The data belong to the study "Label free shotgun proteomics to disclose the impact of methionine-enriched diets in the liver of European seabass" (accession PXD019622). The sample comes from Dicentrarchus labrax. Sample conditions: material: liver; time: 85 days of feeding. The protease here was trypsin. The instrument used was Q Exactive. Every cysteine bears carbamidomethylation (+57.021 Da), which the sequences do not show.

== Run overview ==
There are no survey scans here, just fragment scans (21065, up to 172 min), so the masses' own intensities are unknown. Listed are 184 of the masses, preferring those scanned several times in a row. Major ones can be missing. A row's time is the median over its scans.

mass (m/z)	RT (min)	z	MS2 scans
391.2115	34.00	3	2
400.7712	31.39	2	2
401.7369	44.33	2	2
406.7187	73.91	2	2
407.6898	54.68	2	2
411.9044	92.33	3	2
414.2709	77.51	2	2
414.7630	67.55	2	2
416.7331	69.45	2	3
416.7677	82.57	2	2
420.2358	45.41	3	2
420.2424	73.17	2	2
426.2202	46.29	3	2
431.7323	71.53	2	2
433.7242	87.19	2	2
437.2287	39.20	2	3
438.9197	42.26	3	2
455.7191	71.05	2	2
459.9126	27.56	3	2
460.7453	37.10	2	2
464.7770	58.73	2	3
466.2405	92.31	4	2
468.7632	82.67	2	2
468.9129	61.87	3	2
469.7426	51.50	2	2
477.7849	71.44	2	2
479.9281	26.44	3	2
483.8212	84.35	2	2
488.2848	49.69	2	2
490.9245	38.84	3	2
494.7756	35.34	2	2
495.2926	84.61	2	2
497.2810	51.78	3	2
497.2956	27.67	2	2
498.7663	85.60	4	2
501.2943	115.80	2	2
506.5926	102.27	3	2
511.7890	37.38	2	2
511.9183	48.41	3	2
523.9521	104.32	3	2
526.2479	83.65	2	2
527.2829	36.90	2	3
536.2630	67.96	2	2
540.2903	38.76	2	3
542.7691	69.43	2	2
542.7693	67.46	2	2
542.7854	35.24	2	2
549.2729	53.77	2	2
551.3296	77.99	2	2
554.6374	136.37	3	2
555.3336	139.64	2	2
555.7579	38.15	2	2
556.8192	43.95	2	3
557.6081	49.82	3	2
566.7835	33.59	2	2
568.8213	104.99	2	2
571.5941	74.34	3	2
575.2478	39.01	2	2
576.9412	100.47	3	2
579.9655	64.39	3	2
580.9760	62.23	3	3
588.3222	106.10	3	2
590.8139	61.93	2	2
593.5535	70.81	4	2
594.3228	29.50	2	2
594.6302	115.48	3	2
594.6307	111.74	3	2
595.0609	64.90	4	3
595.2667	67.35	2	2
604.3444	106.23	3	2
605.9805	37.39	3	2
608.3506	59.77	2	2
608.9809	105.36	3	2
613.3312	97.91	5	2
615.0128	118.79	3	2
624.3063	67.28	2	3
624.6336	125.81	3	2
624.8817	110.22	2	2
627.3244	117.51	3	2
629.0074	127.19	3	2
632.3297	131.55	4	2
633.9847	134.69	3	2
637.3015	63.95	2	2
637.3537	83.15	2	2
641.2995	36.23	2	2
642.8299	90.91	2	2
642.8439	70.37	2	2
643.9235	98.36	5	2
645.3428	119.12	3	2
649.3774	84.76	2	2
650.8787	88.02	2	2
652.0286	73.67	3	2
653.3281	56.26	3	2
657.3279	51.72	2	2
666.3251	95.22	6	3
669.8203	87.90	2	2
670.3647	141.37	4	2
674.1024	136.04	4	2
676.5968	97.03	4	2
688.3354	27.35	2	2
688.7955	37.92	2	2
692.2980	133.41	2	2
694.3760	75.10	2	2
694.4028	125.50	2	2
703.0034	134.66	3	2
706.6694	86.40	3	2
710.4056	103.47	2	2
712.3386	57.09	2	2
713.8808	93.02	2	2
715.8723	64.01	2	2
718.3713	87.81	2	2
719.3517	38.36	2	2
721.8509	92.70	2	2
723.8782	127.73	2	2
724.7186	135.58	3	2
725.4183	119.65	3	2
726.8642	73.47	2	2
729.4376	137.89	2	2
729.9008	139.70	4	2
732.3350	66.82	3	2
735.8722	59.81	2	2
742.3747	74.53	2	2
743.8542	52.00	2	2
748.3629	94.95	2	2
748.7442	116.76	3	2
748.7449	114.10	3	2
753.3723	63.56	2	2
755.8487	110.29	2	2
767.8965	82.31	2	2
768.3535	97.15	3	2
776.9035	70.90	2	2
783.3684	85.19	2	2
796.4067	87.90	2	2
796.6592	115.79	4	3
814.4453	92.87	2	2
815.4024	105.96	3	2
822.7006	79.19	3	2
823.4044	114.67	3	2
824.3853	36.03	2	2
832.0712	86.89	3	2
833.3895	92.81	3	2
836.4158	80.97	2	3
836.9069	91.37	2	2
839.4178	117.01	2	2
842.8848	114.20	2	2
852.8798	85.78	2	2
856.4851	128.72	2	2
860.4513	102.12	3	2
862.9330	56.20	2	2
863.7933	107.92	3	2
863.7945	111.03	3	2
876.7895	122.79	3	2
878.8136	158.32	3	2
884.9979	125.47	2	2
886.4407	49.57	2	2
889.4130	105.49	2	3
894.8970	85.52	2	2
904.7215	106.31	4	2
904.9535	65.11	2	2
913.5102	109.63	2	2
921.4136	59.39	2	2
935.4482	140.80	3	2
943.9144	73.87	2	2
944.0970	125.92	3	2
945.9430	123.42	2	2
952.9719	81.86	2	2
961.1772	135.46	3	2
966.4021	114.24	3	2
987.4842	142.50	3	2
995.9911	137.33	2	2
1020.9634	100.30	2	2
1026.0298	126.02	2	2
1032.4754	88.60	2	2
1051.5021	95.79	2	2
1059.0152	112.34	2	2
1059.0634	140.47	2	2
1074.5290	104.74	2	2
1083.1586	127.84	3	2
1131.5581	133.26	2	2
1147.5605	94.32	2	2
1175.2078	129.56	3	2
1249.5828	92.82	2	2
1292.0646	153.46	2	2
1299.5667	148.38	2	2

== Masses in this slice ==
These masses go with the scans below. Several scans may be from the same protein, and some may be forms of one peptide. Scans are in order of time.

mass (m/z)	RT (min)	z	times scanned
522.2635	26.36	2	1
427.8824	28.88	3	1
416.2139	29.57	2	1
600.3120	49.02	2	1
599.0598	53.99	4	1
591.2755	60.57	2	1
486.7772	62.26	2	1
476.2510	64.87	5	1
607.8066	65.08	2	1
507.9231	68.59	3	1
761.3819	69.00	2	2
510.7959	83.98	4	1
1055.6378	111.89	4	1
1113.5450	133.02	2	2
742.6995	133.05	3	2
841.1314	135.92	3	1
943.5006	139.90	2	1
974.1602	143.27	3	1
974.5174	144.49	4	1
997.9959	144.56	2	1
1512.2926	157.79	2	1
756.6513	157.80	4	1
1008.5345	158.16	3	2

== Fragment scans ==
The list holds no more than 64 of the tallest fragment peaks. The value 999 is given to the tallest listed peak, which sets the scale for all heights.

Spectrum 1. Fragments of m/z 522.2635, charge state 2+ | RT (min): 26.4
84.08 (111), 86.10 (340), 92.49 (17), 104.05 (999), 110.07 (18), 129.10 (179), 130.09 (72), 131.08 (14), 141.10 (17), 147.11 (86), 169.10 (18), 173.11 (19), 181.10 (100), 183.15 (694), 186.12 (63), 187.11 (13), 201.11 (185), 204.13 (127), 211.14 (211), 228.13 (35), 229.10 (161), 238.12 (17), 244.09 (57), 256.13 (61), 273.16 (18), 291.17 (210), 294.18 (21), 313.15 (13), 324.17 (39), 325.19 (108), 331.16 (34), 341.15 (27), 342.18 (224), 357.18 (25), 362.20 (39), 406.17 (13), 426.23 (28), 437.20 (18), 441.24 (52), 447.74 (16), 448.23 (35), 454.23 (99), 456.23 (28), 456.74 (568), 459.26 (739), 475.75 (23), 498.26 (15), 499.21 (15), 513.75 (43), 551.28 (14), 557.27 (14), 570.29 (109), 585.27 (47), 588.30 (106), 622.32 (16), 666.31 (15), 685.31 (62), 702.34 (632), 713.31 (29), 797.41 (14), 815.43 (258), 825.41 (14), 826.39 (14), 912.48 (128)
Assigned peaks:
- 147.11: y1 +K
- 204.13: y2 +G
- 291.17: y3 +S
- 362.20: y4 +A
- 459.26: y5 +P
- 588.30: y6 +E
- 702.34: y7 +N
- 815.43: y8 +I
- 912.48: y9 +P
- 456.74: y9++
- 229.10: b2 +MP
- 342.18: b3 +I
- 456.23: b4 +N
- 585.27: b5 +E
- 129.10: y1-H2O
- 130.09: y1-NH3
- 186.12: y2-H2O
- 187.11: y2-NH3
- 273.16: y3-H2O
- 441.24: y5-H2O
- 570.29: y6-H2O
- 685.31: y7-NH3
- 797.41: y8-H2O
- 447.74: y9-H2O++
- 448.23: y9-NH3++
- 324.17: b3-H2O
- 201.11: a2
- 557.27: a5
- 513.75: precursor-NH3++
- 141.10: int(PA-CO)
- 169.10: int(PA)
- 183.15: int(PI-CO)
- 211.14: int(PI)
- 228.13: int(IN)
- 238.12: int(PAS-H2O)
- 244.09: int(NE)
- 256.13: int(PAS)
- 313.15: int(PASG)
- 325.19: int(PIN)
- 341.15: int(NEP)
- 357.18: int(INE)
- 454.23: int(PINE)
- 551.28: int(PINEP)
- 622.32: int(PINEPA)
- 84.08: K-NH3 immonium
- 86.10: L/I immonium
- 104.05: M immonium
Sequence: MPINEPASGK
Probability correct: 99%
From: 4-hydroxyphenylpyruvate dioxygenase (hpda, A0A8C4GVK9)

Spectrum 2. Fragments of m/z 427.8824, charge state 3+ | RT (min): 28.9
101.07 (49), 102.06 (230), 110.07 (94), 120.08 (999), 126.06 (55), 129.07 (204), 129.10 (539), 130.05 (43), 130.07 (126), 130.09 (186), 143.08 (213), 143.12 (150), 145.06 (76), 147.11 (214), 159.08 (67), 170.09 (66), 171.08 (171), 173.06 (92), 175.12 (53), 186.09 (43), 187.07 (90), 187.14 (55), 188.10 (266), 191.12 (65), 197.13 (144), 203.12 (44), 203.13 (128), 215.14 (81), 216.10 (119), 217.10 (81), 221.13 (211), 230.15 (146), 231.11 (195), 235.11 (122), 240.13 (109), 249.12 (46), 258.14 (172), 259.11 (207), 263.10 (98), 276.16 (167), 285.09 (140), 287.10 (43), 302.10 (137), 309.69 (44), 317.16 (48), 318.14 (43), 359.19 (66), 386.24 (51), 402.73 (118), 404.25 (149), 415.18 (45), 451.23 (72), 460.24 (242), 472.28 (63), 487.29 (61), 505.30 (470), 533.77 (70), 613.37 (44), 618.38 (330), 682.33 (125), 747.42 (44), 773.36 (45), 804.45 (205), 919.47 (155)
Assigned peaks:
- 147.11: y1 +K
- 276.16: y2 +E
- 404.25: y3 +K
- 505.30: y4 +T
- 618.38: y5 +L
- 309.69: y5++
- 747.42: y6 +E
- 804.45: y7 +G
- 402.73: y7++
- 919.47: y8 +D
- 460.24: y8++
- 533.77: y9++ +F
- 216.10: b2 +NT
- 129.10: y1-H2O
- 130.09: y1-NH3
- 258.14: y2-H2O
- 386.24: y3-H2O
- 487.29: y4-H2O
- 451.23: y8-H2O++
- 188.10: a2
- 145.06: int(DG-CO)
- 159.08: int(GE-CO)
- 173.06: int(DG)
- 187.07: int(GE)
- 187.14: int(LT-CO)
- 197.13: int(LT-H2O)
- 215.14: int(LT)
- 221.13: int(TF-CO)
- 230.15: int(TK)
- 231.11: int(TF-H2O)
- 235.11: int(FD-CO)
- 249.12: int(TF)
- 263.10: int(FD)
- 302.10: int(DGE)
- 359.19: int(TKE)
- 415.18: int(DGEL)
- 472.28: int(ELTK)
- 102.06: E immonium
- 120.08: F immonium
Sequence: NTFDGELTKEK
Probability correct: 99%
From: Protein disulfide-isomerase (PDI, U3LS30)

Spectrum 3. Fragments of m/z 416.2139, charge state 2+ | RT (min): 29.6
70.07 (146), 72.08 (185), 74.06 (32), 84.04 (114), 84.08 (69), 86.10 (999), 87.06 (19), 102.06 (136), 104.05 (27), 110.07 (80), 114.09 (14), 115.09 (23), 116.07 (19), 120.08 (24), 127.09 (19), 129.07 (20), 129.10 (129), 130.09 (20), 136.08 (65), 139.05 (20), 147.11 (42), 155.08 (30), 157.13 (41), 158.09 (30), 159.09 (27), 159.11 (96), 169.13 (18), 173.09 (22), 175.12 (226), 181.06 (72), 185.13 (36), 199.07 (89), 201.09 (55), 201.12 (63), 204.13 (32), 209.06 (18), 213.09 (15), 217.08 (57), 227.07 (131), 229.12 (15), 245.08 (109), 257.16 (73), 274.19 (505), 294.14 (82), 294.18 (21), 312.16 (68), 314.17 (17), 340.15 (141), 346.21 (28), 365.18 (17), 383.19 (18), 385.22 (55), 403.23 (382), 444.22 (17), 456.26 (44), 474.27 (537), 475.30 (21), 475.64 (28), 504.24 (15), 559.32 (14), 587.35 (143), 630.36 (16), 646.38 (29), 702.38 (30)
Assigned peaks:
- 175.12: y1 +R
- 274.19: y2 +V
- 403.23: y3 +E
- 474.27: y4 +A
- 587.35: y5 +L
- 294.18: y5++
- 702.38: y6 +D
- 245.08: b2 +ED
- 158.09: y1-NH3
- 257.16: y2-NH3
- 385.22: y3-H2O
- 456.26: y4-H2O
- 227.07: b2-H2O
- 340.15: b3-H2O
- 102.06: a1
- 217.08: a2
- 157.13: int(LA-CO)
- 173.09: int(AE-CO)
- 185.13: int(LA)
- 201.09: int(AE)
- 201.12: int(DL-CO)
- 229.12: int(DL)
- 314.17: int(LAE)
- 72.08: V immonium
- 84.04: E-H2O immonium
- 86.10: L/I immonium
Sequence: EDLAEVR
Probability correct: 99%
From: 60S acidic ribosomal protein P0 (A0A8C4DFZ8)

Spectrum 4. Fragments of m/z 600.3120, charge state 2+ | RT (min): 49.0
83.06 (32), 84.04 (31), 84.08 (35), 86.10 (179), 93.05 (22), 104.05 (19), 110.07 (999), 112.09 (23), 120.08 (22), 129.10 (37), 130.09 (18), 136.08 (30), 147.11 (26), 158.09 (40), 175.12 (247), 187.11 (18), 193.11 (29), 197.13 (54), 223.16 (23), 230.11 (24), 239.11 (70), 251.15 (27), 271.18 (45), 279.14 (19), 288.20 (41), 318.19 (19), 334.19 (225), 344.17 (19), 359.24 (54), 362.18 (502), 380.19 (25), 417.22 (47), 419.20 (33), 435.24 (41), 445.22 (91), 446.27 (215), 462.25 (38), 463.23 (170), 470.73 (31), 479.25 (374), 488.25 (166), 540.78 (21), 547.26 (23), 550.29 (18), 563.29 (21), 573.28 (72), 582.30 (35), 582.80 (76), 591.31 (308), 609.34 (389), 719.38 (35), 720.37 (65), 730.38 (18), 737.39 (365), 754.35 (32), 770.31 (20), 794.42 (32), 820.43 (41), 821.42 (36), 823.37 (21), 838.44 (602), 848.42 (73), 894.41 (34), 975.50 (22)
Assigned peaks:
- 175.12: y1 +R
- 288.20: y2 +L
- 359.24: y3 +A
- 446.27: y4 +S
- 609.34: y5 +Y
- 737.39: y6 +Q
- 838.44: y7 +T
- 975.50: y8 +H
- 488.25: y8++
- 362.18: b3 +(pyro)-QIH
- 463.23: b4 +T
- 754.35: b6 +QY
- 158.09: y1-NH3
- 271.18: y2-NH3
- 719.38: y6-H2O
- 720.37: y6-NH3
- 820.43: y7-H2O
- 821.42: y7-NH3
- 479.25: y8-H2O++
- 344.17: b3-H2O
- 445.22: b4-H2O
- 573.28: b5-H2O
- 823.37: b7-H2O
- 894.41: b8-H2O
- 84.04: a1
- 197.13: a2
- 334.19: a3
- 435.24: a4
- 591.31: precursor-H2O++
- 223.16: int(IH-CO)
- 230.11: int(TQ)
- 239.11: int(HT)
- 251.15: int(IH)
- 86.10: L/I immonium
- 110.07: H immonium
- 112.09: R-NH3 immonium
- 136.08: Y immonium
Sequence: (pyro)-QIHTQYSALR
Probability correct: 99%
From: 4-hydroxyphenylpyruvate dioxygenase (hpda, A0A8C4GVK9)

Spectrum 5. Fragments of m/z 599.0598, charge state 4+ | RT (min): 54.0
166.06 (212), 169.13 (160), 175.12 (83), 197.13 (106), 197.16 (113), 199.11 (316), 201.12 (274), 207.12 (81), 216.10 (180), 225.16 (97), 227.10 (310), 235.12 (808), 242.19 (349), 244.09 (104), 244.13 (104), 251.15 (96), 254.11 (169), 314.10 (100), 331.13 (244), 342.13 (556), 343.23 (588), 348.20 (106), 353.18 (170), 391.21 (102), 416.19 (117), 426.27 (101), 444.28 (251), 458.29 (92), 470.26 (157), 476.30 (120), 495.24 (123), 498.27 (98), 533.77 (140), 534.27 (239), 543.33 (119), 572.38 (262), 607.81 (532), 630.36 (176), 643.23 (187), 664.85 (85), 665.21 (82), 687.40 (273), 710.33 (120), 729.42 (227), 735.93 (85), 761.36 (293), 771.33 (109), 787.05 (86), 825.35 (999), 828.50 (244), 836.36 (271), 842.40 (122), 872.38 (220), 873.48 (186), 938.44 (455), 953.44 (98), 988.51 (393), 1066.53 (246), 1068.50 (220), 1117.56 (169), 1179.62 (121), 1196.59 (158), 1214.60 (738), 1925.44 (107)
Assigned peaks:
- 343.23: y3 +PVK
- 444.28: y4 +T
- 572.38: y5 +K
- 687.40: y6 +D
- 873.48: y7 +W
- 988.51: y8 +D
- 1117.56: y9 +E
- 1214.60: y10 +P
- 607.81: y10++
- 242.19: b2 +LK
- 476.30: b4 +PH
- 197.13: b5+++ +L
- 1066.53: b9
- 533.77: b9++
- 1179.62: b10 +I
- 426.27: y4-H2O
- 1196.59: y10-H2O
- 225.16: b2-NH3
- 458.29: b4-H2O
- 331.13: int(SQD)
- 342.13: int(PED)
- 348.20: int(PHL)
- 495.24: int(PHLM(ox))
- 643.23: int(PEDWD)
- 710.33: int(PHLM(ox)SQ)
- 771.33: int(PEDWDK)
Sequence: LKPHLM(ox)SQDIPEDWDKTPVK
Probability correct: 99%
From: Protein disulfide-isomerase (PDI, U3LS30)

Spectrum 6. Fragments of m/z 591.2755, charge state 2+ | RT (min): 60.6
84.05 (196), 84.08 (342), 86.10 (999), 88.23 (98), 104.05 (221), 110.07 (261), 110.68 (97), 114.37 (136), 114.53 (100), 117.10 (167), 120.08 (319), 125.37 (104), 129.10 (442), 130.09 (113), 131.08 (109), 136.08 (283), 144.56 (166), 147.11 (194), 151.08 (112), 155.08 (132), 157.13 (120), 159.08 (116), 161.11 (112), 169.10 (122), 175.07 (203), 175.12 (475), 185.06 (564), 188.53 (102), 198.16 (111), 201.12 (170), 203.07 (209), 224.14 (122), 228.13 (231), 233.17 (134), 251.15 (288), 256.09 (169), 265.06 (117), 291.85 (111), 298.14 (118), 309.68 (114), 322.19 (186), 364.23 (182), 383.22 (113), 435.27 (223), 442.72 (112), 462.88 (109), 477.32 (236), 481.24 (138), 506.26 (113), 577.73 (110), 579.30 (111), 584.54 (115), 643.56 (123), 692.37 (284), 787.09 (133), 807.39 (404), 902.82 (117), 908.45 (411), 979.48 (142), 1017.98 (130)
Assigned peaks:
- 175.12: y1 +R
- 322.19: y2 +F
- 435.27: y3 +L
- 692.37: y5 +QE
- 807.39: y6 +D
- 908.45: y7 +T
- 979.48: y8 +A
- 203.07: b2 +DS
- 481.24: y8-H2O++
- 185.06: b2-H2O
- 256.09: b3-H2O
- 175.07: a2
- 131.08: int(SA-CO)
- 159.08: int(SA)
- 84.05: E-H2O immonium
- 86.10: L/I immonium
- 120.08: F immonium
Sequence: DSATDQELFR
Probability correct: 99%
From: Geranylgeranyl transferase type-2 subunit alpha (rabggta, A0A8C4EZY7)

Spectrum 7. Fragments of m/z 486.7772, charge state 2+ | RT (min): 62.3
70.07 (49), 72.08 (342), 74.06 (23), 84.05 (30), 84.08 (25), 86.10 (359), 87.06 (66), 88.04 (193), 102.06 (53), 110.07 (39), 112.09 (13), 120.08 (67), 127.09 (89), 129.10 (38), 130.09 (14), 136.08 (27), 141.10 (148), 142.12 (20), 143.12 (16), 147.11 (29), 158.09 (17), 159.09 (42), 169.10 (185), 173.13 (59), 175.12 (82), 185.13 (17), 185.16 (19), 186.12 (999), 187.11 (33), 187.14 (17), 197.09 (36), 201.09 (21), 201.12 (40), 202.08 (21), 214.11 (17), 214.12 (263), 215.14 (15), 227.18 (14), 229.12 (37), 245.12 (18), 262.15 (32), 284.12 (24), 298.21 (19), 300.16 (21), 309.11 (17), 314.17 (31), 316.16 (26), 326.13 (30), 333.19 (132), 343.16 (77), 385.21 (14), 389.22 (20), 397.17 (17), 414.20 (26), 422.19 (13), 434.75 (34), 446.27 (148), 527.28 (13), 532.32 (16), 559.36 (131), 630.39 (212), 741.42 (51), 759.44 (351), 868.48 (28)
Assigned peaks:
- 175.12: y1 +R
- 262.15: y2 +S
- 333.19: y3 +A
- 446.27: y4 +L
- 559.36: y5 +L
- 630.39: y6 +A
- 759.44: y7 +E
- 214.12: b2 +NV
- 343.16: b3 +E
- 414.20: b4 +A
- 527.28: b5 +L
- 158.09: y1-NH3
- 245.12: y2-NH3
- 316.16: y3-NH3
- 741.42: y7-H2O
- 197.09: b2-NH3
- 326.13: b3-NH3
- 397.17: b4-NH3
- 87.06: a1
- 186.12: a2
- 185.13: int(AL)
- 201.09: int(EA)
- 201.12: int(VE-CO)
- 227.18: int(LL)
- 229.12: int(VE)
- 298.21: int(ALL)
- 300.16: int(VEA)
- 314.17: int(EAL)
- 72.08: V immonium
- 84.05: E-H2O immonium
- 86.10: L/I immonium
- 102.06: E immonium
- 112.09: R-NH3 immonium
Sequence: NVEALLASR
Probability correct: 99%
From: Major vault protein (mvp, A0A8C4DMN4)

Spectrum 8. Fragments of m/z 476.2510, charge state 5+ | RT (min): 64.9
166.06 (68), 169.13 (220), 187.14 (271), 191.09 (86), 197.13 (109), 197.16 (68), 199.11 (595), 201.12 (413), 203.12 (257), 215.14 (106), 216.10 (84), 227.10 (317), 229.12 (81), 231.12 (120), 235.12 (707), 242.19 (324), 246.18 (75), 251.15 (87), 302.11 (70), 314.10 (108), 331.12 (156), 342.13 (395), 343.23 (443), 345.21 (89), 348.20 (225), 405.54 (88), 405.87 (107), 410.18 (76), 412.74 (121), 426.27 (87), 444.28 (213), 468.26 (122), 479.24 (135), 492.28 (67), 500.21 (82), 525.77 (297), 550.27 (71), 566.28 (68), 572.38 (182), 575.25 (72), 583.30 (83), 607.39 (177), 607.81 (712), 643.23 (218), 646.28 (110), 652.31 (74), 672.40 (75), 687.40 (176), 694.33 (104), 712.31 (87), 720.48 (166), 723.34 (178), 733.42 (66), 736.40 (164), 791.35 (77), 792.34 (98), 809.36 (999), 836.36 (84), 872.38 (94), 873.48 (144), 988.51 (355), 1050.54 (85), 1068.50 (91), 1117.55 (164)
Compared with scan 5, the neutral mass is about 15.99 Da lighter. The peaks in common include that scan's y3, y4, y5, y6, y7, y8, y9 and y10++. Moved by the same mass, divided by the ion's charge: that scan's b9 to 1050.54, b9++ to 525.77.
Assigned peaks:
- 246.18: y2 +VK
- 343.23: y3 +P
- 444.28: y4 +T
- 572.38: y5 +K
- 687.40: y6 +D
- 873.48: y7 +W
- 988.51: y8 +D
- 1117.55: y9 +E
- 607.81: y10++ +P
- 405.54: y10+++
- 242.19: b2 +LK
- 468.26: b8++
- 1050.54: b9 +D
- 525.77: b9++
- 426.27: y4-H2O
- 550.27: y9-H2O++
- 331.12: int(SQD)
- 342.13: int(PED)
- 348.20: int(PHL)
- 479.24: int(PHLM)
- 566.28: int(PHLMS)
- 643.23: int(PEDWD)
- 694.33: int(PHLMSQ)
- 405.87: y10+++ iso1
Sequence: LKPHLMSQDIPEDWDKTPVK
Probability correct: 99%
From: Protein disulfide-isomerase (PDI, U3LS30)

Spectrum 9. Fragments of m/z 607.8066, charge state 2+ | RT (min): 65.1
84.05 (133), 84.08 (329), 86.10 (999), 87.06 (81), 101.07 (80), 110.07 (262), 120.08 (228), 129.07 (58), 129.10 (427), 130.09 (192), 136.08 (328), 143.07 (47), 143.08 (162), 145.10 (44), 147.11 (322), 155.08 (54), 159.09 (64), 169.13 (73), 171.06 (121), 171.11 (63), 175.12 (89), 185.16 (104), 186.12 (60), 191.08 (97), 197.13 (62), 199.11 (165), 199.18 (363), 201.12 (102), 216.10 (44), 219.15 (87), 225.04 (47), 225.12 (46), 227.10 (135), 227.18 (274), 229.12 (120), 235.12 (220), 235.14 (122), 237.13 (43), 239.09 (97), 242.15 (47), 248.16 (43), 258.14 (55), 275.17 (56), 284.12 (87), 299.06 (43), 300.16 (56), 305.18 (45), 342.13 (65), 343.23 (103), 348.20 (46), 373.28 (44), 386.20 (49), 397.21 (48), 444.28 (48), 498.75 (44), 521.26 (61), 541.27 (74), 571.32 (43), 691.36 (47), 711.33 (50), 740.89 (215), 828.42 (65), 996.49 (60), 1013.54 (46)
Assigned peaks:
- 147.11: y1 +K
- 343.23: y3 +PV
- 444.28: y4 +T
- 227.10: b2 +PE
- 342.13: b3 +D
- 129.10: y1-H2O
- 130.09: y1-NH3
- 199.11: a2
- 84.05: E-H2O immonium
- 84.08: K-NH3 immonium
- 159.09: W immonium
Sequence: PEDWDKTPVK
Probability correct: 75%
From: Protein disulfide-isomerase (PDI, U3LS30), if the peptide is right

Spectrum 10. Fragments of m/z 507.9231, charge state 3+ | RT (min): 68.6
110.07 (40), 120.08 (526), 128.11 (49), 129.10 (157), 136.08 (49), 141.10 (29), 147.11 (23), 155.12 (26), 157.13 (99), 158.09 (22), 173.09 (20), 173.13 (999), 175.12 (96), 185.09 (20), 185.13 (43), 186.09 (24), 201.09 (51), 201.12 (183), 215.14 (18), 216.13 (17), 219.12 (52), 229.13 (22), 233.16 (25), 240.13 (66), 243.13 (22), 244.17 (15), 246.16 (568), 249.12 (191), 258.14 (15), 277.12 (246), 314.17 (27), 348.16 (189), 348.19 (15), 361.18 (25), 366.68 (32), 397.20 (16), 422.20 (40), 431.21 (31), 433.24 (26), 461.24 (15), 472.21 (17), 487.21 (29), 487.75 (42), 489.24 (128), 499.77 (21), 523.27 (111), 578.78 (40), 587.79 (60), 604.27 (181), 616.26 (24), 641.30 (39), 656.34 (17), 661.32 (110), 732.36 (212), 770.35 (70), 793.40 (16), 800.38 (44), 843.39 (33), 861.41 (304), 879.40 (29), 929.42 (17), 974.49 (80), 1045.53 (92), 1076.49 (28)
Assigned peaks:
- 175.12: y1 +R
- 246.16: y2 +A
- 361.18: y3 +D
- 489.24: y4 +Q
- 604.27: y5 +D
- 732.36: y6 +K
- 366.68: y6++
- 861.41: y7 +E
- 431.21: y7++
- 974.49: y8 +I
- 487.75: y8++
- 1045.53: y9 +A
- 523.27: y9++
- 587.79: y10++ +E
- 661.32: y11++ +F
- 201.12: b2 +SL
- 348.19: b3 +F
- 158.09: y1-NH3
- 229.13: y2-NH3
- 472.21: y4-NH3
- 843.39: y7-H2O
- 422.20: y7-H2O++
- 578.78: y10-H2O++
- 173.13: a2
- 157.13: int(AI-CO)
- 173.09: int(EA-CO)
- 185.13: int(AI)
- 201.09: int(EA)
- 215.14: int(IE-CO)
- 240.13: int(EK-H2O)
- 243.13: int(IE)
- 249.12: int(FE-CO)
- 258.14: int(EK)
- 277.12: int(FE)
- 314.17: int(EAI)
- 348.16: int(FEA)
- 461.24: int(LFEA)
- 487.21: int(KDQD)
- 120.08: F immonium
Sequence: SLFEAIEKDQDAR
Probability correct: 99%
From: 4-hydroxyphenylpyruvate dioxygenase (hpda, A0A8C4GVK9)

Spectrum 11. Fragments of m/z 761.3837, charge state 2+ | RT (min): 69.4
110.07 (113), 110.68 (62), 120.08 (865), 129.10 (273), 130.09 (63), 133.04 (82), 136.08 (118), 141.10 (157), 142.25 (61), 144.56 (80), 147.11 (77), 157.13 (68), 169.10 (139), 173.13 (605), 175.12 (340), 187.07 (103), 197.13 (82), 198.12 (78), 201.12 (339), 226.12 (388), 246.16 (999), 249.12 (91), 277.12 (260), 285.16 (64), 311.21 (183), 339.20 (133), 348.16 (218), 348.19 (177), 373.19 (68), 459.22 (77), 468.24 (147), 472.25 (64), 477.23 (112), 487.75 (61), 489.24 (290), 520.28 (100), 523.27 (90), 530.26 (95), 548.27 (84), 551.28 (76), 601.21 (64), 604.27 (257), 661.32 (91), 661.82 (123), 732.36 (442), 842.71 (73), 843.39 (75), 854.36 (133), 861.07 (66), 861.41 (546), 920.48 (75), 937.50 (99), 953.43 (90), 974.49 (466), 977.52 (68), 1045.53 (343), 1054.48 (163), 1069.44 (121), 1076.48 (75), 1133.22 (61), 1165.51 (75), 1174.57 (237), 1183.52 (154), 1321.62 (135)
Same neutral mass as scan 10, in a different charge state. The peaks in common include scan 10's y5, y6, y7, y8, y8++, y9, y9++ and y11++.
Assigned peaks:
- 175.12: y1 +R
- 246.16: y2 +A
- 489.24: y4 +QD
- 604.27: y5 +D
- 732.36: y6 +K
- 861.41: y7 +E
- 974.49: y8 +I
- 487.75: y8++
- 1045.53: y9 +A
- 523.27: y9++
- 1174.57: y10 +E
- 661.32: y11++ +F
- 201.12: b2 +SL
- 348.19: b3 +F
- 477.23: b4 +E
- 548.27: b5 +A
- 843.39: y7-H2O
- 459.22: b4-H2O
- 530.26: b5-H2O
- 173.13: a2
- 520.28: a5
- 187.07: int(DA)
- 249.12: int(FE-CO)
- 277.12: int(FE)
- 348.16: int(FEA)
- 120.08: F immonium
- 661.82: y11++ iso1
Sequence: SLFEAIEKDQDAR
Probability correct: 99%
From: 4-hydroxyphenylpyruvate dioxygenase (hpda, A0A8C4GVK9)

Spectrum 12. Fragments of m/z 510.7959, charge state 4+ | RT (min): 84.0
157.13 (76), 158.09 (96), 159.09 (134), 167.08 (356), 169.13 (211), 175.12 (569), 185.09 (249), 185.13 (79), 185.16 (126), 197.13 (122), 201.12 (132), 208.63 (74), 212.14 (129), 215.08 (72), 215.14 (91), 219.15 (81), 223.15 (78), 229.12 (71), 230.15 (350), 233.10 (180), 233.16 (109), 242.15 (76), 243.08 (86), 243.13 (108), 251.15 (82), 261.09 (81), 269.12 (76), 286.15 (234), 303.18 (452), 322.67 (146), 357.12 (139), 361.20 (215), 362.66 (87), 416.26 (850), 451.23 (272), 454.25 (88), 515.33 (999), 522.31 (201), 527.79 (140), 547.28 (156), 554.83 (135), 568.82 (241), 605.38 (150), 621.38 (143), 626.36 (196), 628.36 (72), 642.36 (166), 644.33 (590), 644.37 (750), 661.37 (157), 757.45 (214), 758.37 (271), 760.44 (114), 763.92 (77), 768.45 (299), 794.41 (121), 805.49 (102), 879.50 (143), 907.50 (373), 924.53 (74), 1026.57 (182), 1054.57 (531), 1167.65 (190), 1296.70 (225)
Assigned peaks:
- 175.12: y1 +R
- 303.18: y2 +Q
- 416.26: y3 +I
- 208.63: y3++
- 515.33: y4 +V
- 644.37: y5 +E
- 757.45: y6 +L
- 230.15: b2 +TK
- 568.82: b10++
- 642.36: b11++ +F
- 158.09: y1-NH3
- 286.15: y2-NH3
- 626.36: y5-H2O
- 212.14: b2-H2O
- 924.53: b16-H2O++
- 169.13: int(PV-CO)
- 197.13: int(PV)
- 201.12: int(EV-CO)
- 215.14: int(TL)
- 229.12: int(EV)
- 242.15: int(IQ)
- 243.13: int(LE)
Sequence: TKPVQDRPTLFLEVIQR
Probability correct: 99%
From: 4-hydroxyphenylpyruvate dioxygenase (hpda, A0A8C4GVK9)

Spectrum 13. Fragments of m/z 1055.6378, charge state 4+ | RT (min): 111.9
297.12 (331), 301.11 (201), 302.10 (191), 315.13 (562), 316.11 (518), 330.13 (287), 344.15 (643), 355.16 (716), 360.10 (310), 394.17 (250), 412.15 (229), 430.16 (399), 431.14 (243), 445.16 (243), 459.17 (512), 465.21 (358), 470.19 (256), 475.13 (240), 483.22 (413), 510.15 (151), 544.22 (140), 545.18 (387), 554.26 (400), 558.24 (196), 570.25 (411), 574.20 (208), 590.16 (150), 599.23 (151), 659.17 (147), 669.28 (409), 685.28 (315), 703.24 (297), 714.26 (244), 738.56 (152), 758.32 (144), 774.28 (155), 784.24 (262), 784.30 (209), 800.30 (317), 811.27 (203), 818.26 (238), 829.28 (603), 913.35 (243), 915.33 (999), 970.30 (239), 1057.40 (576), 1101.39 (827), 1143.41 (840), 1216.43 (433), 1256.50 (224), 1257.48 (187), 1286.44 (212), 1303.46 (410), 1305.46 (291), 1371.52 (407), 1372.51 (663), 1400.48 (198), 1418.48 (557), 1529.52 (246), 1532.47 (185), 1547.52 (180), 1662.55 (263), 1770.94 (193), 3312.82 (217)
Assigned peaks:
- 570.25: y5
- 685.28: y6 +D
- 800.30: y7 +D
- 915.33: y8 +D
- 1101.39: y10 +GE
- 1216.43: y11 +D
- 1303.46: y12 +S
- 1418.48: y13 +D
- 1547.52: y14 +E
- 1662.55: y15 +D
- 315.13: b4
- 483.22: b6 +PA
- 554.26: b7 +A
- 669.28: b8 +D
- 913.35: b10 +DE
- 1143.41: b12 +DD
- 1256.50: b13 +L
- 1371.52: b14 +D
- 1400.48: y13-H2O
- 1529.52: y14-H2O
- 297.12: b4-H2O
- 394.17: b5-H2O
- 465.21: b6-H2O
- 301.11: int(GQD)
- 302.10: int(ADD)
- 316.11: int(DAE)
- 330.13: int(DDV)
- 344.15: int(DDL)
- 355.16: int(PAAD)
- 360.10: int(DDE)
- 430.16: int(DEGQ)
- 431.14: int(ADDE)
- 445.16: int(DDVD)
- 459.17: int(DDLD)
- 470.19: int(PAADD)
- 475.13: int(DDED)
- 1372.51: b14 iso1
Sequence: EGGAPAADDEDDLDAEDLDDVDEGQDEDSDGEDDDGHDEL
Probability correct: 90%
From: Protein disulfide-isomerase (PDI, U3LS30)

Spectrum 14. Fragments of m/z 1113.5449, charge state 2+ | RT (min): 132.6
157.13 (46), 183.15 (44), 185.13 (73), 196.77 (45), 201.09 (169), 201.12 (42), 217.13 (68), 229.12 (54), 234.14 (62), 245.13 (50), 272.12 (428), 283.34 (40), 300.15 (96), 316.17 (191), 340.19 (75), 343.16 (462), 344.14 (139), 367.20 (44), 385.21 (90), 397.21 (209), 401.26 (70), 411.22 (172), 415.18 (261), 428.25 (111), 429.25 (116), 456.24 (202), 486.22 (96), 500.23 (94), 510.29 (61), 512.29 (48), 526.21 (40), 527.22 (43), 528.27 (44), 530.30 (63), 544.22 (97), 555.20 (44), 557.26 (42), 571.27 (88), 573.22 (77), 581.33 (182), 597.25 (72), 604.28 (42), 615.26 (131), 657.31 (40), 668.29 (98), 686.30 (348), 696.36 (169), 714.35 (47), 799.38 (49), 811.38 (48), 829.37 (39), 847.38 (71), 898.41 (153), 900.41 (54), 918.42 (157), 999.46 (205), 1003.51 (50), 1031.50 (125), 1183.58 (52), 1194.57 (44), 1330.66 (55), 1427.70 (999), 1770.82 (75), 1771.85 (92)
Assigned peaks:
- 234.14: y2 +SK
- 397.21: y3 +Y
- 510.29: y4 +I
- 581.33: y5 +A
- 696.36: y6 +D
- 811.38: y7 +D
- 898.41: y8 +S
- 999.46: y9 +T
- 1183.58: y11 +AI
- 1330.66: y12 +F
- 1427.70: y13 +P
- 714.35: y13++
- 272.12: b3 +AAE
- 343.16: b4 +A
- 456.24: b5 +I
- 571.27: b6 +D
- 686.30: b7 +D
- 799.38: b8 +I
- 657.31: y12-NH3++
- 668.29: b7-H2O
- 428.25: a5
- 157.13: int(AI-CO)
- 185.13: int(AI)
- 201.09: int(AE)
- 201.12: int(ID-CO)
- 217.13: int(PF-CO)
- 229.12: int(ID)
- 245.13: int(PF)
- 300.15: int(AID)
- 316.17: int(PFA)
- 344.14: int(IDD)
- 385.21: int(AEAI)
- 415.18: int(AIDD)
- 429.25: int(IPFA)
- 530.30: int(PFAIT)
Sequence: AAEAIDDIPFAITSDDAIYSK
Probability correct: 99%
From: Protein disulfide-isomerase (PDI, U3LS30)

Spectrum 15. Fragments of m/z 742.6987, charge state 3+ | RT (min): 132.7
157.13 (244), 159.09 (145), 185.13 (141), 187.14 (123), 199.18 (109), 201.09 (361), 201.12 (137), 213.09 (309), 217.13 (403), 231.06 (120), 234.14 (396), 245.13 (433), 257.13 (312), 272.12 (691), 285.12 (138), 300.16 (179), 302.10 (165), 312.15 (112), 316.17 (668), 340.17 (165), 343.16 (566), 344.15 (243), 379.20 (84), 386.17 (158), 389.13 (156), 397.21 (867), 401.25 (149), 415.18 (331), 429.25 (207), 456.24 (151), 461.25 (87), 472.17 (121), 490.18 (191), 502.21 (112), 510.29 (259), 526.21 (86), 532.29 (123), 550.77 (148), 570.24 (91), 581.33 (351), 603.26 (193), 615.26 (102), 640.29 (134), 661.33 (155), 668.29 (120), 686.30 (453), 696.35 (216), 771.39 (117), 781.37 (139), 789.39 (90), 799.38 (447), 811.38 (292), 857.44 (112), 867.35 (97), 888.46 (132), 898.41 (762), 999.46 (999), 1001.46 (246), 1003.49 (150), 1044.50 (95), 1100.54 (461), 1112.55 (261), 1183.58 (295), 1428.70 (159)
Same neutral mass as scan 14, in a different charge state and at about the same time. The peaks in common include that scan's y3, y4, y5, y6, y7, y8, y9 and y11.
Assigned peaks:
- 234.14: y2 +SK
- 397.21: y3 +Y
- 510.29: y4 +I
- 581.33: y5 +A
- 696.35: y6 +D
- 811.38: y7 +D
- 898.41: y8 +S
- 999.46: y9 +T
- 1112.55: y10 +I
- 1183.58: y11 +A
- 272.12: b3 +AAE
- 343.16: b4 +A
- 456.24: b5 +I
- 686.30: b7 +DD
- 799.38: b8 +I
- 379.20: y3-H2O
- 340.17: y6-NH3++
- 668.29: b7-H2O
- 781.37: b8-H2O
- 771.39: a8
- 157.13: int(AI-CO)
- 185.13: int(AI)
- 201.09: int(AE)
- 217.13: int(PF-CO)
- 231.06: int(DD)
- 245.13: int(PF)
- 300.16: int(AID)
- 302.10: int(DDA)
- 316.17: int(PFA)
- 344.15: int(IDD)
- 389.13: int(SDDA)
- 415.18: int(AIDD)
- 429.25: int(IPFA)
Sequence: AAEAIDDIPFAITSDDAIYSK
Probability correct: 99%
From: Protein disulfide-isomerase (PDI, U3LS30)

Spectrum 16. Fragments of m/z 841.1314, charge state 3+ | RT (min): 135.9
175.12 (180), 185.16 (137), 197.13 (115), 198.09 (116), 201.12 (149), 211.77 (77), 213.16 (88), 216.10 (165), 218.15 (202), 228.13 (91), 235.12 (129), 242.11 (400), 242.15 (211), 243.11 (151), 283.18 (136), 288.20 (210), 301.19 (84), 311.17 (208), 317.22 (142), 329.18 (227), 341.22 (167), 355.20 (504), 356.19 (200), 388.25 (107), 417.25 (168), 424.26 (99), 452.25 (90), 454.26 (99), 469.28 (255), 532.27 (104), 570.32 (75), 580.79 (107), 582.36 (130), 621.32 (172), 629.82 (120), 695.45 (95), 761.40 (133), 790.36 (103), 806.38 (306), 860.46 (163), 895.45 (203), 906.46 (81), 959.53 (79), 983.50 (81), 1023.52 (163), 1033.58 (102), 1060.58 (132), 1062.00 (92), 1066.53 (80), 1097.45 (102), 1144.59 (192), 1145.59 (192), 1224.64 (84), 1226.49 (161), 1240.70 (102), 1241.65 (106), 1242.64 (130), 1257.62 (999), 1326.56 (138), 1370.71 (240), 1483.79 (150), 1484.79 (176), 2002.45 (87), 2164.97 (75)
Assigned peaks:
- 175.12: y1 +R
- 288.20: y2 +I
- 417.25: y3 +E
- 532.27: y4 +D
- 895.45: y7 +TVY
- 1023.52: y8 +Q
- 580.79: y9++ +H
- 1257.62: y10 +P
- 1370.71: y11 +L
- 1483.79: y12 +L
- 216.10: b3 +AGS
- 329.18: b4 +L
- 570.32: b6 +QI
- 198.09: b3-H2O
- 311.17: b4-H2O
- 301.19: a4
- 341.22: int(ILN)
- 356.19: int(LNQ)
- 469.28: int(QILN)
- 1484.79: y12 iso1
Sequence: AGSLQILNQLLLPHQTVYDEIR
Probability correct: 99%
From: Methylthioribose-1-phosphate isomerase (MRI1, A0A8P4GBC9)

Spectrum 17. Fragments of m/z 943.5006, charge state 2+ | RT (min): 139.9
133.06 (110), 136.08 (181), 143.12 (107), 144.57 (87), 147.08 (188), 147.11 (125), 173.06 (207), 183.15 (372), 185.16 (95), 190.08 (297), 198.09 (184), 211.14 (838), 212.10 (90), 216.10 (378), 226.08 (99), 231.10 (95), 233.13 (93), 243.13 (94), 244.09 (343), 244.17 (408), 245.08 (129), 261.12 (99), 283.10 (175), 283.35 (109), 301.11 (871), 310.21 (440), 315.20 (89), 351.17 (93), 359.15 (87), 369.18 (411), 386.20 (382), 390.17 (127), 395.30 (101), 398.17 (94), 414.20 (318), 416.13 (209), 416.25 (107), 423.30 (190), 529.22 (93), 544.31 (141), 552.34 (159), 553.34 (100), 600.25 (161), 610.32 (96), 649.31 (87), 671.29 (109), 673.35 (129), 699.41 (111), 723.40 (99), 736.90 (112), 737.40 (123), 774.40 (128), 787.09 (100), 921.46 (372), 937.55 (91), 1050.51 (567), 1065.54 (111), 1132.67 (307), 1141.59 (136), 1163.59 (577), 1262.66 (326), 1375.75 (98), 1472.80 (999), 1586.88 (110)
Assigned peaks:
- 147.11: y1 +K
- 244.17: y2 +P
- 315.20: y3 +A
- 416.25: y4 +T
- 544.31: y5 +Q
- 673.35: y6 +E
- 774.40: y7 +T
- 921.46: y8 +F
- 1050.51: y9 +E
- 1163.59: y10 +I
- 1262.66: y11 +V
- 1375.75: y12 +L
- 1472.80: y13 +P
- 736.90: y13++
- 173.06: b2 +GN(deam)
- 301.11: b3 +Q
- 414.20: b4 +L
- 723.40: b7 +PLV
- 283.10: b3-H2O
- 386.20: a4
- 183.15: int(LP-CO)
- 211.14: int(LP)
- 216.10: int(N(deam)Q-CO)
- 231.10: int(TE)
- 243.13: int(IE)
- 244.09: int(N(deam)Q)
- 310.21: int(PLV)
- 359.15: int(TEQ)
- 423.30: int(LPLV)
- 552.34: int(PLVIE)
- 699.41: int(PLVIEF)
- 737.40: y13++ iso1
Sequence: GN(deam)QLPLVIEFTEQTAPK
Probability correct: 98%
From: Protein disulfide-isomerase (PDI, U3LS30)

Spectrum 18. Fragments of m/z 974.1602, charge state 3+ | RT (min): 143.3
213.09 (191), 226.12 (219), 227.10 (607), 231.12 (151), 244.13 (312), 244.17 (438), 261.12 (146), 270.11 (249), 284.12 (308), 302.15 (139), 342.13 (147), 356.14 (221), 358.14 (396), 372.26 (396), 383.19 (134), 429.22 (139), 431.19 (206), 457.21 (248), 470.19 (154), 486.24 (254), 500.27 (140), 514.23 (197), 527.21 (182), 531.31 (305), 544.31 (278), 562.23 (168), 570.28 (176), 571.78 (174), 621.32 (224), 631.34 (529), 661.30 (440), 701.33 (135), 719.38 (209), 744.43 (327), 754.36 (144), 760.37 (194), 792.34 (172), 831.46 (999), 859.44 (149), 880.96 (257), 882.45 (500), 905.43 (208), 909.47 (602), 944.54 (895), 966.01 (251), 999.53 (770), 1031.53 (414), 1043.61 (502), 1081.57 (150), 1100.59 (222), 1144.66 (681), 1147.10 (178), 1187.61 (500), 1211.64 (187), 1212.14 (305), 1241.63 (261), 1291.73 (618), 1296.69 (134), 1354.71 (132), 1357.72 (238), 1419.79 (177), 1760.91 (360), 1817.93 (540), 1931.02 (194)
Assigned peaks:
- 244.17: y2 +PK
- 372.26: y3 +K
- 544.31: y5 +GD
- 631.34: y6 +S
- 744.43: y7 +L
- 831.46: y8 +S
- 944.54: y9 +L
- 1043.61: y10 +V
- 1144.66: y11 +T
- 1291.73: y12 +F
- 1419.79: y13 +Q
- 1760.91: y16 +PDE
- 880.96: y16++
- 1817.93: y17 +G
- 909.47: y17++
- 1931.02: y18 +L
- 966.01: y18++
- 1031.53: y19++ +M
- 760.37: b7
- 859.44: b8 +V
- 213.09: int(PD)
- 227.10: int(PE)
- 231.12: int(MV)
- 244.13: int(DK)
- 270.11: int(GPD)
- 284.12: int(GPE)
- 302.15: int(FGP)
- 342.13: int(PDE)
- 358.14: int(PEM)
- 383.19: int(LGPD)
- 431.19: int(FGPE)
- 457.21: int(PEMV)
- 470.19: int(PDEQ)
- 701.33: int(PEMVML)
Sequence: VVFGPEMVMLGPDEQFTVLSLSGDKPK
Probability correct: 90%
From: Major vault protein (mvp, A0A8C4DMN4)

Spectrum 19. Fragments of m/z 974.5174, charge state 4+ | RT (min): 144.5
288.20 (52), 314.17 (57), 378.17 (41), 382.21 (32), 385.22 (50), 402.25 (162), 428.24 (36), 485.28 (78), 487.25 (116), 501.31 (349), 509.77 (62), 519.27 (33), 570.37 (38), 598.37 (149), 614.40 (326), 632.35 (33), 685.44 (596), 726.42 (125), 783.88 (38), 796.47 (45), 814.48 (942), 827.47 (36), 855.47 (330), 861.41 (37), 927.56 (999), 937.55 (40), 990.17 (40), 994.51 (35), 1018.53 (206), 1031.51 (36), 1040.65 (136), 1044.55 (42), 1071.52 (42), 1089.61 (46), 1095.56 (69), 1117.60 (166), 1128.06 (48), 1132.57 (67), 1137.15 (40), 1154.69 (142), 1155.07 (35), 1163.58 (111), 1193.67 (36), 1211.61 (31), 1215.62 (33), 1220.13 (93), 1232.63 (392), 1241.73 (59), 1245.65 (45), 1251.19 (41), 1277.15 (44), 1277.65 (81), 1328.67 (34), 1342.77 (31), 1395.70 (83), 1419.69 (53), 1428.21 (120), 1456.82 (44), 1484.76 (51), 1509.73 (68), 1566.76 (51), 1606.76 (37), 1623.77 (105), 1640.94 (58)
Assigned peaks:
- 288.20: y2 +LR
- 402.25: y3 +N
- 501.31: y4 +V
- 614.40: y5 +I
- 685.44: y6 +A
- 814.48: y7 +E
- 927.56: y8 +I
- 1040.65: y9 +I
- 1154.69: y10 +N
- 1241.73: y11 +S
- 1342.77: y12 +T
- 1456.82: y13 +N
- 1640.94: y15 +AL
- 1193.67: y23++
- 485.28: b4
- 598.37: b5 +I
- 726.42: b6 +Q
- 855.47: b7 +E
- 428.24: b7++
- 1018.53: b8 +Y
- 509.77: b8++
- 1117.60: b9 +V
- 1232.63: b10 +D
- 1395.70: b11 +Y
- 1509.73: b12 +N
- 1566.76: b13 +G
- 783.88: b13++
- 1623.77: b14 +G
- 1071.52: b19++
- 1128.06: b20++ +I
- 1163.58: b21++ +A
- 1220.13: b22++ +L
- 1277.15: b23++ +N
- 1428.21: b26++ +TSN
- 1484.76: b27++ +I
- 990.17: b27+++
- 385.22: y3-NH3
- 796.47: y7-H2O
- 1606.76: b14-NH3
- 1155.07: b21-NH3++
- 1211.61: b22-NH3++
- 1419.69: b26-NH3++
- 570.37: a5
- 827.47: a7
- 1089.61: a9
- 314.17: int(IEA)
- 378.17: int(YVD)
- 382.21: int(PGVQ)
- 519.27: int(PGVQH)
- 632.35: int(PGVQHI)
- 1277.65: b23++ iso1
Sequence: RISQIQEYVDYNGGPGVQHIALNTSNIIEAIVNLR
Probability correct: 99%
From: 4-hydroxyphenylpyruvate dioxygenase (hpda, A0A8C4GVK9)

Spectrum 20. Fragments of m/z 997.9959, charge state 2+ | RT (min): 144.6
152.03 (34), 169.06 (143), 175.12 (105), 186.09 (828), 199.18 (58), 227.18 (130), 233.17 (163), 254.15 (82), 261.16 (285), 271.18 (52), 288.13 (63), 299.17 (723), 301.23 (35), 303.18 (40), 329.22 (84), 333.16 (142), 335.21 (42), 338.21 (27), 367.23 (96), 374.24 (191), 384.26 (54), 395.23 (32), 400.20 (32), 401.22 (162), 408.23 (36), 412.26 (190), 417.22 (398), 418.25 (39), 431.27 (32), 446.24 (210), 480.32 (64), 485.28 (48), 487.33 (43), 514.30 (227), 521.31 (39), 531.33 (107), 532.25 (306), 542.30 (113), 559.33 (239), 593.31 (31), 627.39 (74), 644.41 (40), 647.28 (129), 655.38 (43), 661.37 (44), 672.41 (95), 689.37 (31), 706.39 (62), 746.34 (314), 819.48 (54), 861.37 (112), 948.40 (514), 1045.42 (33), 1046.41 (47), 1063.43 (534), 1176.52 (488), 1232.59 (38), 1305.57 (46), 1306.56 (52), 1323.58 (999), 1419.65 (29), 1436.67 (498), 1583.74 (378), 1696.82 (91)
Assigned peaks:
- 175.12: y1 +R
- 303.18: y2 +Q
- 417.22: y3 +N
- 532.25: y4 +D
- 647.28: y5 +D
- 746.34: y6 +V
- 861.37: y7 +D
- 948.40: y8 +S
- 1063.43: y9 +D
- 1176.52: y10 +I
- 1323.58: y11 +F
- 1436.67: y12 +I
- 1583.74: y13 +F
- 1696.82: y14 +L
- 186.09: b2 +GQ
- 299.17: b3 +I
- 412.26: b4 +L
- 559.33: b5 +F
- 672.41: b6 +I
- 819.48: b7 +F
- 400.20: y3-NH3
- 1045.42: y9-H2O
- 1046.41: y9-NH3
- 1305.57: y11-H2O
- 1306.56: y11-NH3
- 1419.65: y12-NH3
- 169.06: b2-NH3
- 395.23: b4-NH3
- 542.30: b5-NH3
- 655.38: b6-NH3
- 271.18: a3
- 384.26: a4
- 531.33: a5
- 644.41: a6
- 199.18: int(IL-CO)
- 227.18: int(IL)
- 233.17: int(LF-CO)
- 261.16: int(LF)
- 374.24: int(ILF)
- 408.23: int(FIF)
- 487.33: int(ILFI)
- 521.31: int(LFIF)
Sequence: GQILFIFIDSDVDDNQR
Probability correct: 99%
From: Protein disulfide-isomerase (PDI, U3LS30)

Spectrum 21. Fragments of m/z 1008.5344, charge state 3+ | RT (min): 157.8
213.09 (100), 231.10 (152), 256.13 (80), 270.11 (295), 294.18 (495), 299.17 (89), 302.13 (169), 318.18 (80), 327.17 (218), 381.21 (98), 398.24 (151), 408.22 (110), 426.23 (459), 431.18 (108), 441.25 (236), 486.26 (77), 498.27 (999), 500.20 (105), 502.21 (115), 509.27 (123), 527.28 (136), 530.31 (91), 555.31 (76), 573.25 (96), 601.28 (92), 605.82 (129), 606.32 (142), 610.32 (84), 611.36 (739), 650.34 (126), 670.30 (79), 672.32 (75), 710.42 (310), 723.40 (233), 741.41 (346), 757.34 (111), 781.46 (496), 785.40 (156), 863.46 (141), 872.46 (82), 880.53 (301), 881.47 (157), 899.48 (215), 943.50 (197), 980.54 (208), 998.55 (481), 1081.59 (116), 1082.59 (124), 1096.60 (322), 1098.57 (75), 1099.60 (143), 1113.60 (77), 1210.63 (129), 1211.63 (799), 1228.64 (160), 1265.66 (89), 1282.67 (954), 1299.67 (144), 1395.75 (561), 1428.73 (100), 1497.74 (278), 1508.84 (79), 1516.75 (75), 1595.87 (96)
Assigned peaks:
- 294.18: y2 +FK
- 441.25: y3 +F
- 498.27: y4 +G
- 611.36: y5 +I
- 710.42: y6 +V
- 781.46: y7 +A
- 880.53: y8 +V
- 1096.60: y10 +SE
- 1211.63: y11 +D
- 606.32: y11++
- 1282.67: y12 +A
- 1395.75: y13 +I
- 1508.84: y14 +L
- 1595.87: y15 +S
- 1098.57: y21++
- 256.13: b3 +TGP
- 327.17: b4 +A
- 426.23: b5 +V
- 527.28: b6 +T
- 741.41: b8 +TL
- 899.48: b10 +SA
- 998.55: b11 +V
- 1099.60: b12 +T
- 1228.64: b13 +E
- 1299.67: b14 +A
- 1428.73: b15 +E
- 408.22: b5-H2O
- 509.27: b6-H2O
- 610.32: b7-H2O
- 723.40: b8-H2O
- 881.47: b10-H2O
- 980.54: b11-H2O
- 1081.59: b12-H2O
- 1210.63: b13-H2O
- 1497.74: b16-H2O
- 299.17: a4
- 398.24: a5
- 213.09: int(TE-H2O)
- 231.10: int(TE)
- 302.13: int(TEA)
- 318.18: int(IGF)
- 431.18: int(TEAE)
- 1082.59: b12-H2O iso1
Sequence: TGPAVTTLSAVTEAESLIADSEVAVIGFFK
Probability correct: 99%
From: Protein disulfide-isomerase (PDI, U3LS30)

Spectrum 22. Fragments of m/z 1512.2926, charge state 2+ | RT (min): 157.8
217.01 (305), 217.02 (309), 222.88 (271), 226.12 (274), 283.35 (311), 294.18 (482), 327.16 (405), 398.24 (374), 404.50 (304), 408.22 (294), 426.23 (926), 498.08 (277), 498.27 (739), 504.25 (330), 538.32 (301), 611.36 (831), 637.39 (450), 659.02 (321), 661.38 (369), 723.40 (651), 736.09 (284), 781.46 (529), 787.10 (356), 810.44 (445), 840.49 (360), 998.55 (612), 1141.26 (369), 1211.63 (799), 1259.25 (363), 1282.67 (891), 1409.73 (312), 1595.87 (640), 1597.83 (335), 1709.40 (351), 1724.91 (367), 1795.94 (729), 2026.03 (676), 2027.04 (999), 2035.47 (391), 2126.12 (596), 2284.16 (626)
The same neutral mass as scan 21, at another charge and at about the same time. The peaks in common include that scan's b11, y2, y4, y5, y7, y11, y12 and y15.
Assigned peaks:
- 294.18: y2 +FK
- 498.27: y4 +GF
- 611.36: y5 +I
- 781.46: y7 +AV
- 1211.63: y11
- 1282.67: y12 +A
- 1595.87: y15 +SLI
- 1724.91: y16 +E
- 1795.94: y17 +A
- 2026.03: y19 +TE
- 327.16: b4
- 426.23: b5 +V
- 998.55: b11
- 408.22: b5-H2O
- 723.40: b8-H2O
- 810.44: b9-H2O
- 398.24: a5
- 226.12: int(GPA)
- 2027.04: y19 iso1
Sequence: TGPAVTTLSAVTEAESLIADSEVAVIGFFK
Probability correct: 90%
From: Protein disulfide-isomerase (PDI, U3LS30)

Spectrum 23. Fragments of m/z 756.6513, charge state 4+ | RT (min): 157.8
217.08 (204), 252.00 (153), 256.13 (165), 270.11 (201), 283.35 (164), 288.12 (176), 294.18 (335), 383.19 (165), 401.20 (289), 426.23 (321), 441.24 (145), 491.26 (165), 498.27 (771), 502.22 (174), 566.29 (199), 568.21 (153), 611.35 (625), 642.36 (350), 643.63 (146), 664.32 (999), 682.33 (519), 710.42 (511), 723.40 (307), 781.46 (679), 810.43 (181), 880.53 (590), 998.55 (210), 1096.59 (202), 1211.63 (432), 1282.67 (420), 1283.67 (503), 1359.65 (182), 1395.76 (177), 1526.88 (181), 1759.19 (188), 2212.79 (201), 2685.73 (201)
Same neutral mass as scan 21, in a different charge state and at about the same time. Recurring here: that scan's y5, y6, y7, y8, y10, y11, y12 and y13.
Assigned peaks:
- 294.18: y2 +FK
- 441.24: y3 +F
- 498.27: y4 +G
- 611.35: y5 +I
- 710.42: y6 +V
- 781.46: y7 +A
- 880.53: y8 +V
- 1096.59: y10 +SE
- 1211.63: y11 +D
- 1282.67: y12 +A
- 1395.76: y13 +I
- 256.13: b3 +TGP
- 426.23: b5 +AV
- 998.55: b11
- 723.40: b8-H2O
- 810.43: b9-H2O
- 217.08: int(ES)
- 270.11: int(AES-H2O)
- 288.12: int(AES)
- 401.20: int(AVTE)
- 1283.67: y12 iso1
Sequence: TGPAVTTLSAVTEAESLIADSEVAVIGFFK
Probability correct: 90%
From: Protein disulfide-isomerase (PDI, U3LS30)

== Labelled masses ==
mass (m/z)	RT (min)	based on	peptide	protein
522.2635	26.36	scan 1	MPINEPASGK	hpda
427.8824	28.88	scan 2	NTFDGELTKEK	PDI
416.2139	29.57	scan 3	EDLAEVR	60S acidic ribosomal protein P0 (A0A8C4DFZ8)
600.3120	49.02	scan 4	(pyro)-QIHTQYSALR	hpda
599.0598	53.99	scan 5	LKPHLM(ox)SQDIPEDWDKTPVK	PDI
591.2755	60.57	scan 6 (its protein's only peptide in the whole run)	DSATDQELFR	rabggta (rests on one peptide)
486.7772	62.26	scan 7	NVEALLASR	mvp
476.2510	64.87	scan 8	LKPHLMSQDIPEDWDKTPVK	PDI
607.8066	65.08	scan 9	PEDWDKTPVK (uncertain)	PDI, if the peptide is right
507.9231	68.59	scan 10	SLFEAIEKDQDAR	hpda
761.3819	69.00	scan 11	SLFEAIEKDQDAR	hpda
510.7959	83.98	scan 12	TKPVQDRPTLFLEVIQR	hpda
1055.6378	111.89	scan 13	EGGAPAADDEDDLDAEDLDDVDEGQDEDSDGEDDDGHDEL	PDI
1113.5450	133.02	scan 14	AAEAIDDIPFAITSDDAIYSK	PDI
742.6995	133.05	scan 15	AAEAIDDIPFAITSDDAIYSK	PDI
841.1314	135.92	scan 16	AGSLQILNQLLLPHQTVYDEIR	MRI1
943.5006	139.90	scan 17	GN(deam)QLPLVIEFTEQTAPK	PDI
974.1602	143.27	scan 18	VVFGPEMVMLGPDEQFTVLSLSGDKPK	mvp
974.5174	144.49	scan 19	RISQIQEYVDYNGGPGVQHIALNTSNIIEAIVNLR	hpda
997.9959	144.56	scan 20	GQILFIFIDSDVDDNQR	PDI
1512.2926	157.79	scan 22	TGPAVTTLSAVTEAESLIADSEVAVIGFFK	PDI
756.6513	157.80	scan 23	TGPAVTTLSAVTEAESLIADSEVAVIGFFK	PDI
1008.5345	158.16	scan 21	TGPAVTTLSAVTEAESLIADSEVAVIGFFK	PDI

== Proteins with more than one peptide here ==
- Scans 1, 4, 10, 11, 12 and 19: 5 peptides of 4-hydroxyphenylpyruvate dioxygenase (hpda, A0A8C4GVK9). These scans cover residues 217-226, 239-283, 338-354 and 367-379 of its 398 residues.
- Scans 2, 5, 8, 13, 14, 15, 17, 20, 21, 22 and 23: 7 peptides of Protein disulfide-isomerase (PDI, U3LS30). These scans cover residues 131-160, 173-193, 212-222, 229-245, 282-298, 349-368 and 474-513 of its 513 residues. Scan 9 may belong here too.
- Scans 7 and 18: 2 peptides of Major vault protein (mvp, A0A8C4DMN4). These scans cover residues 457-465 and 512-538 of its 883 residues.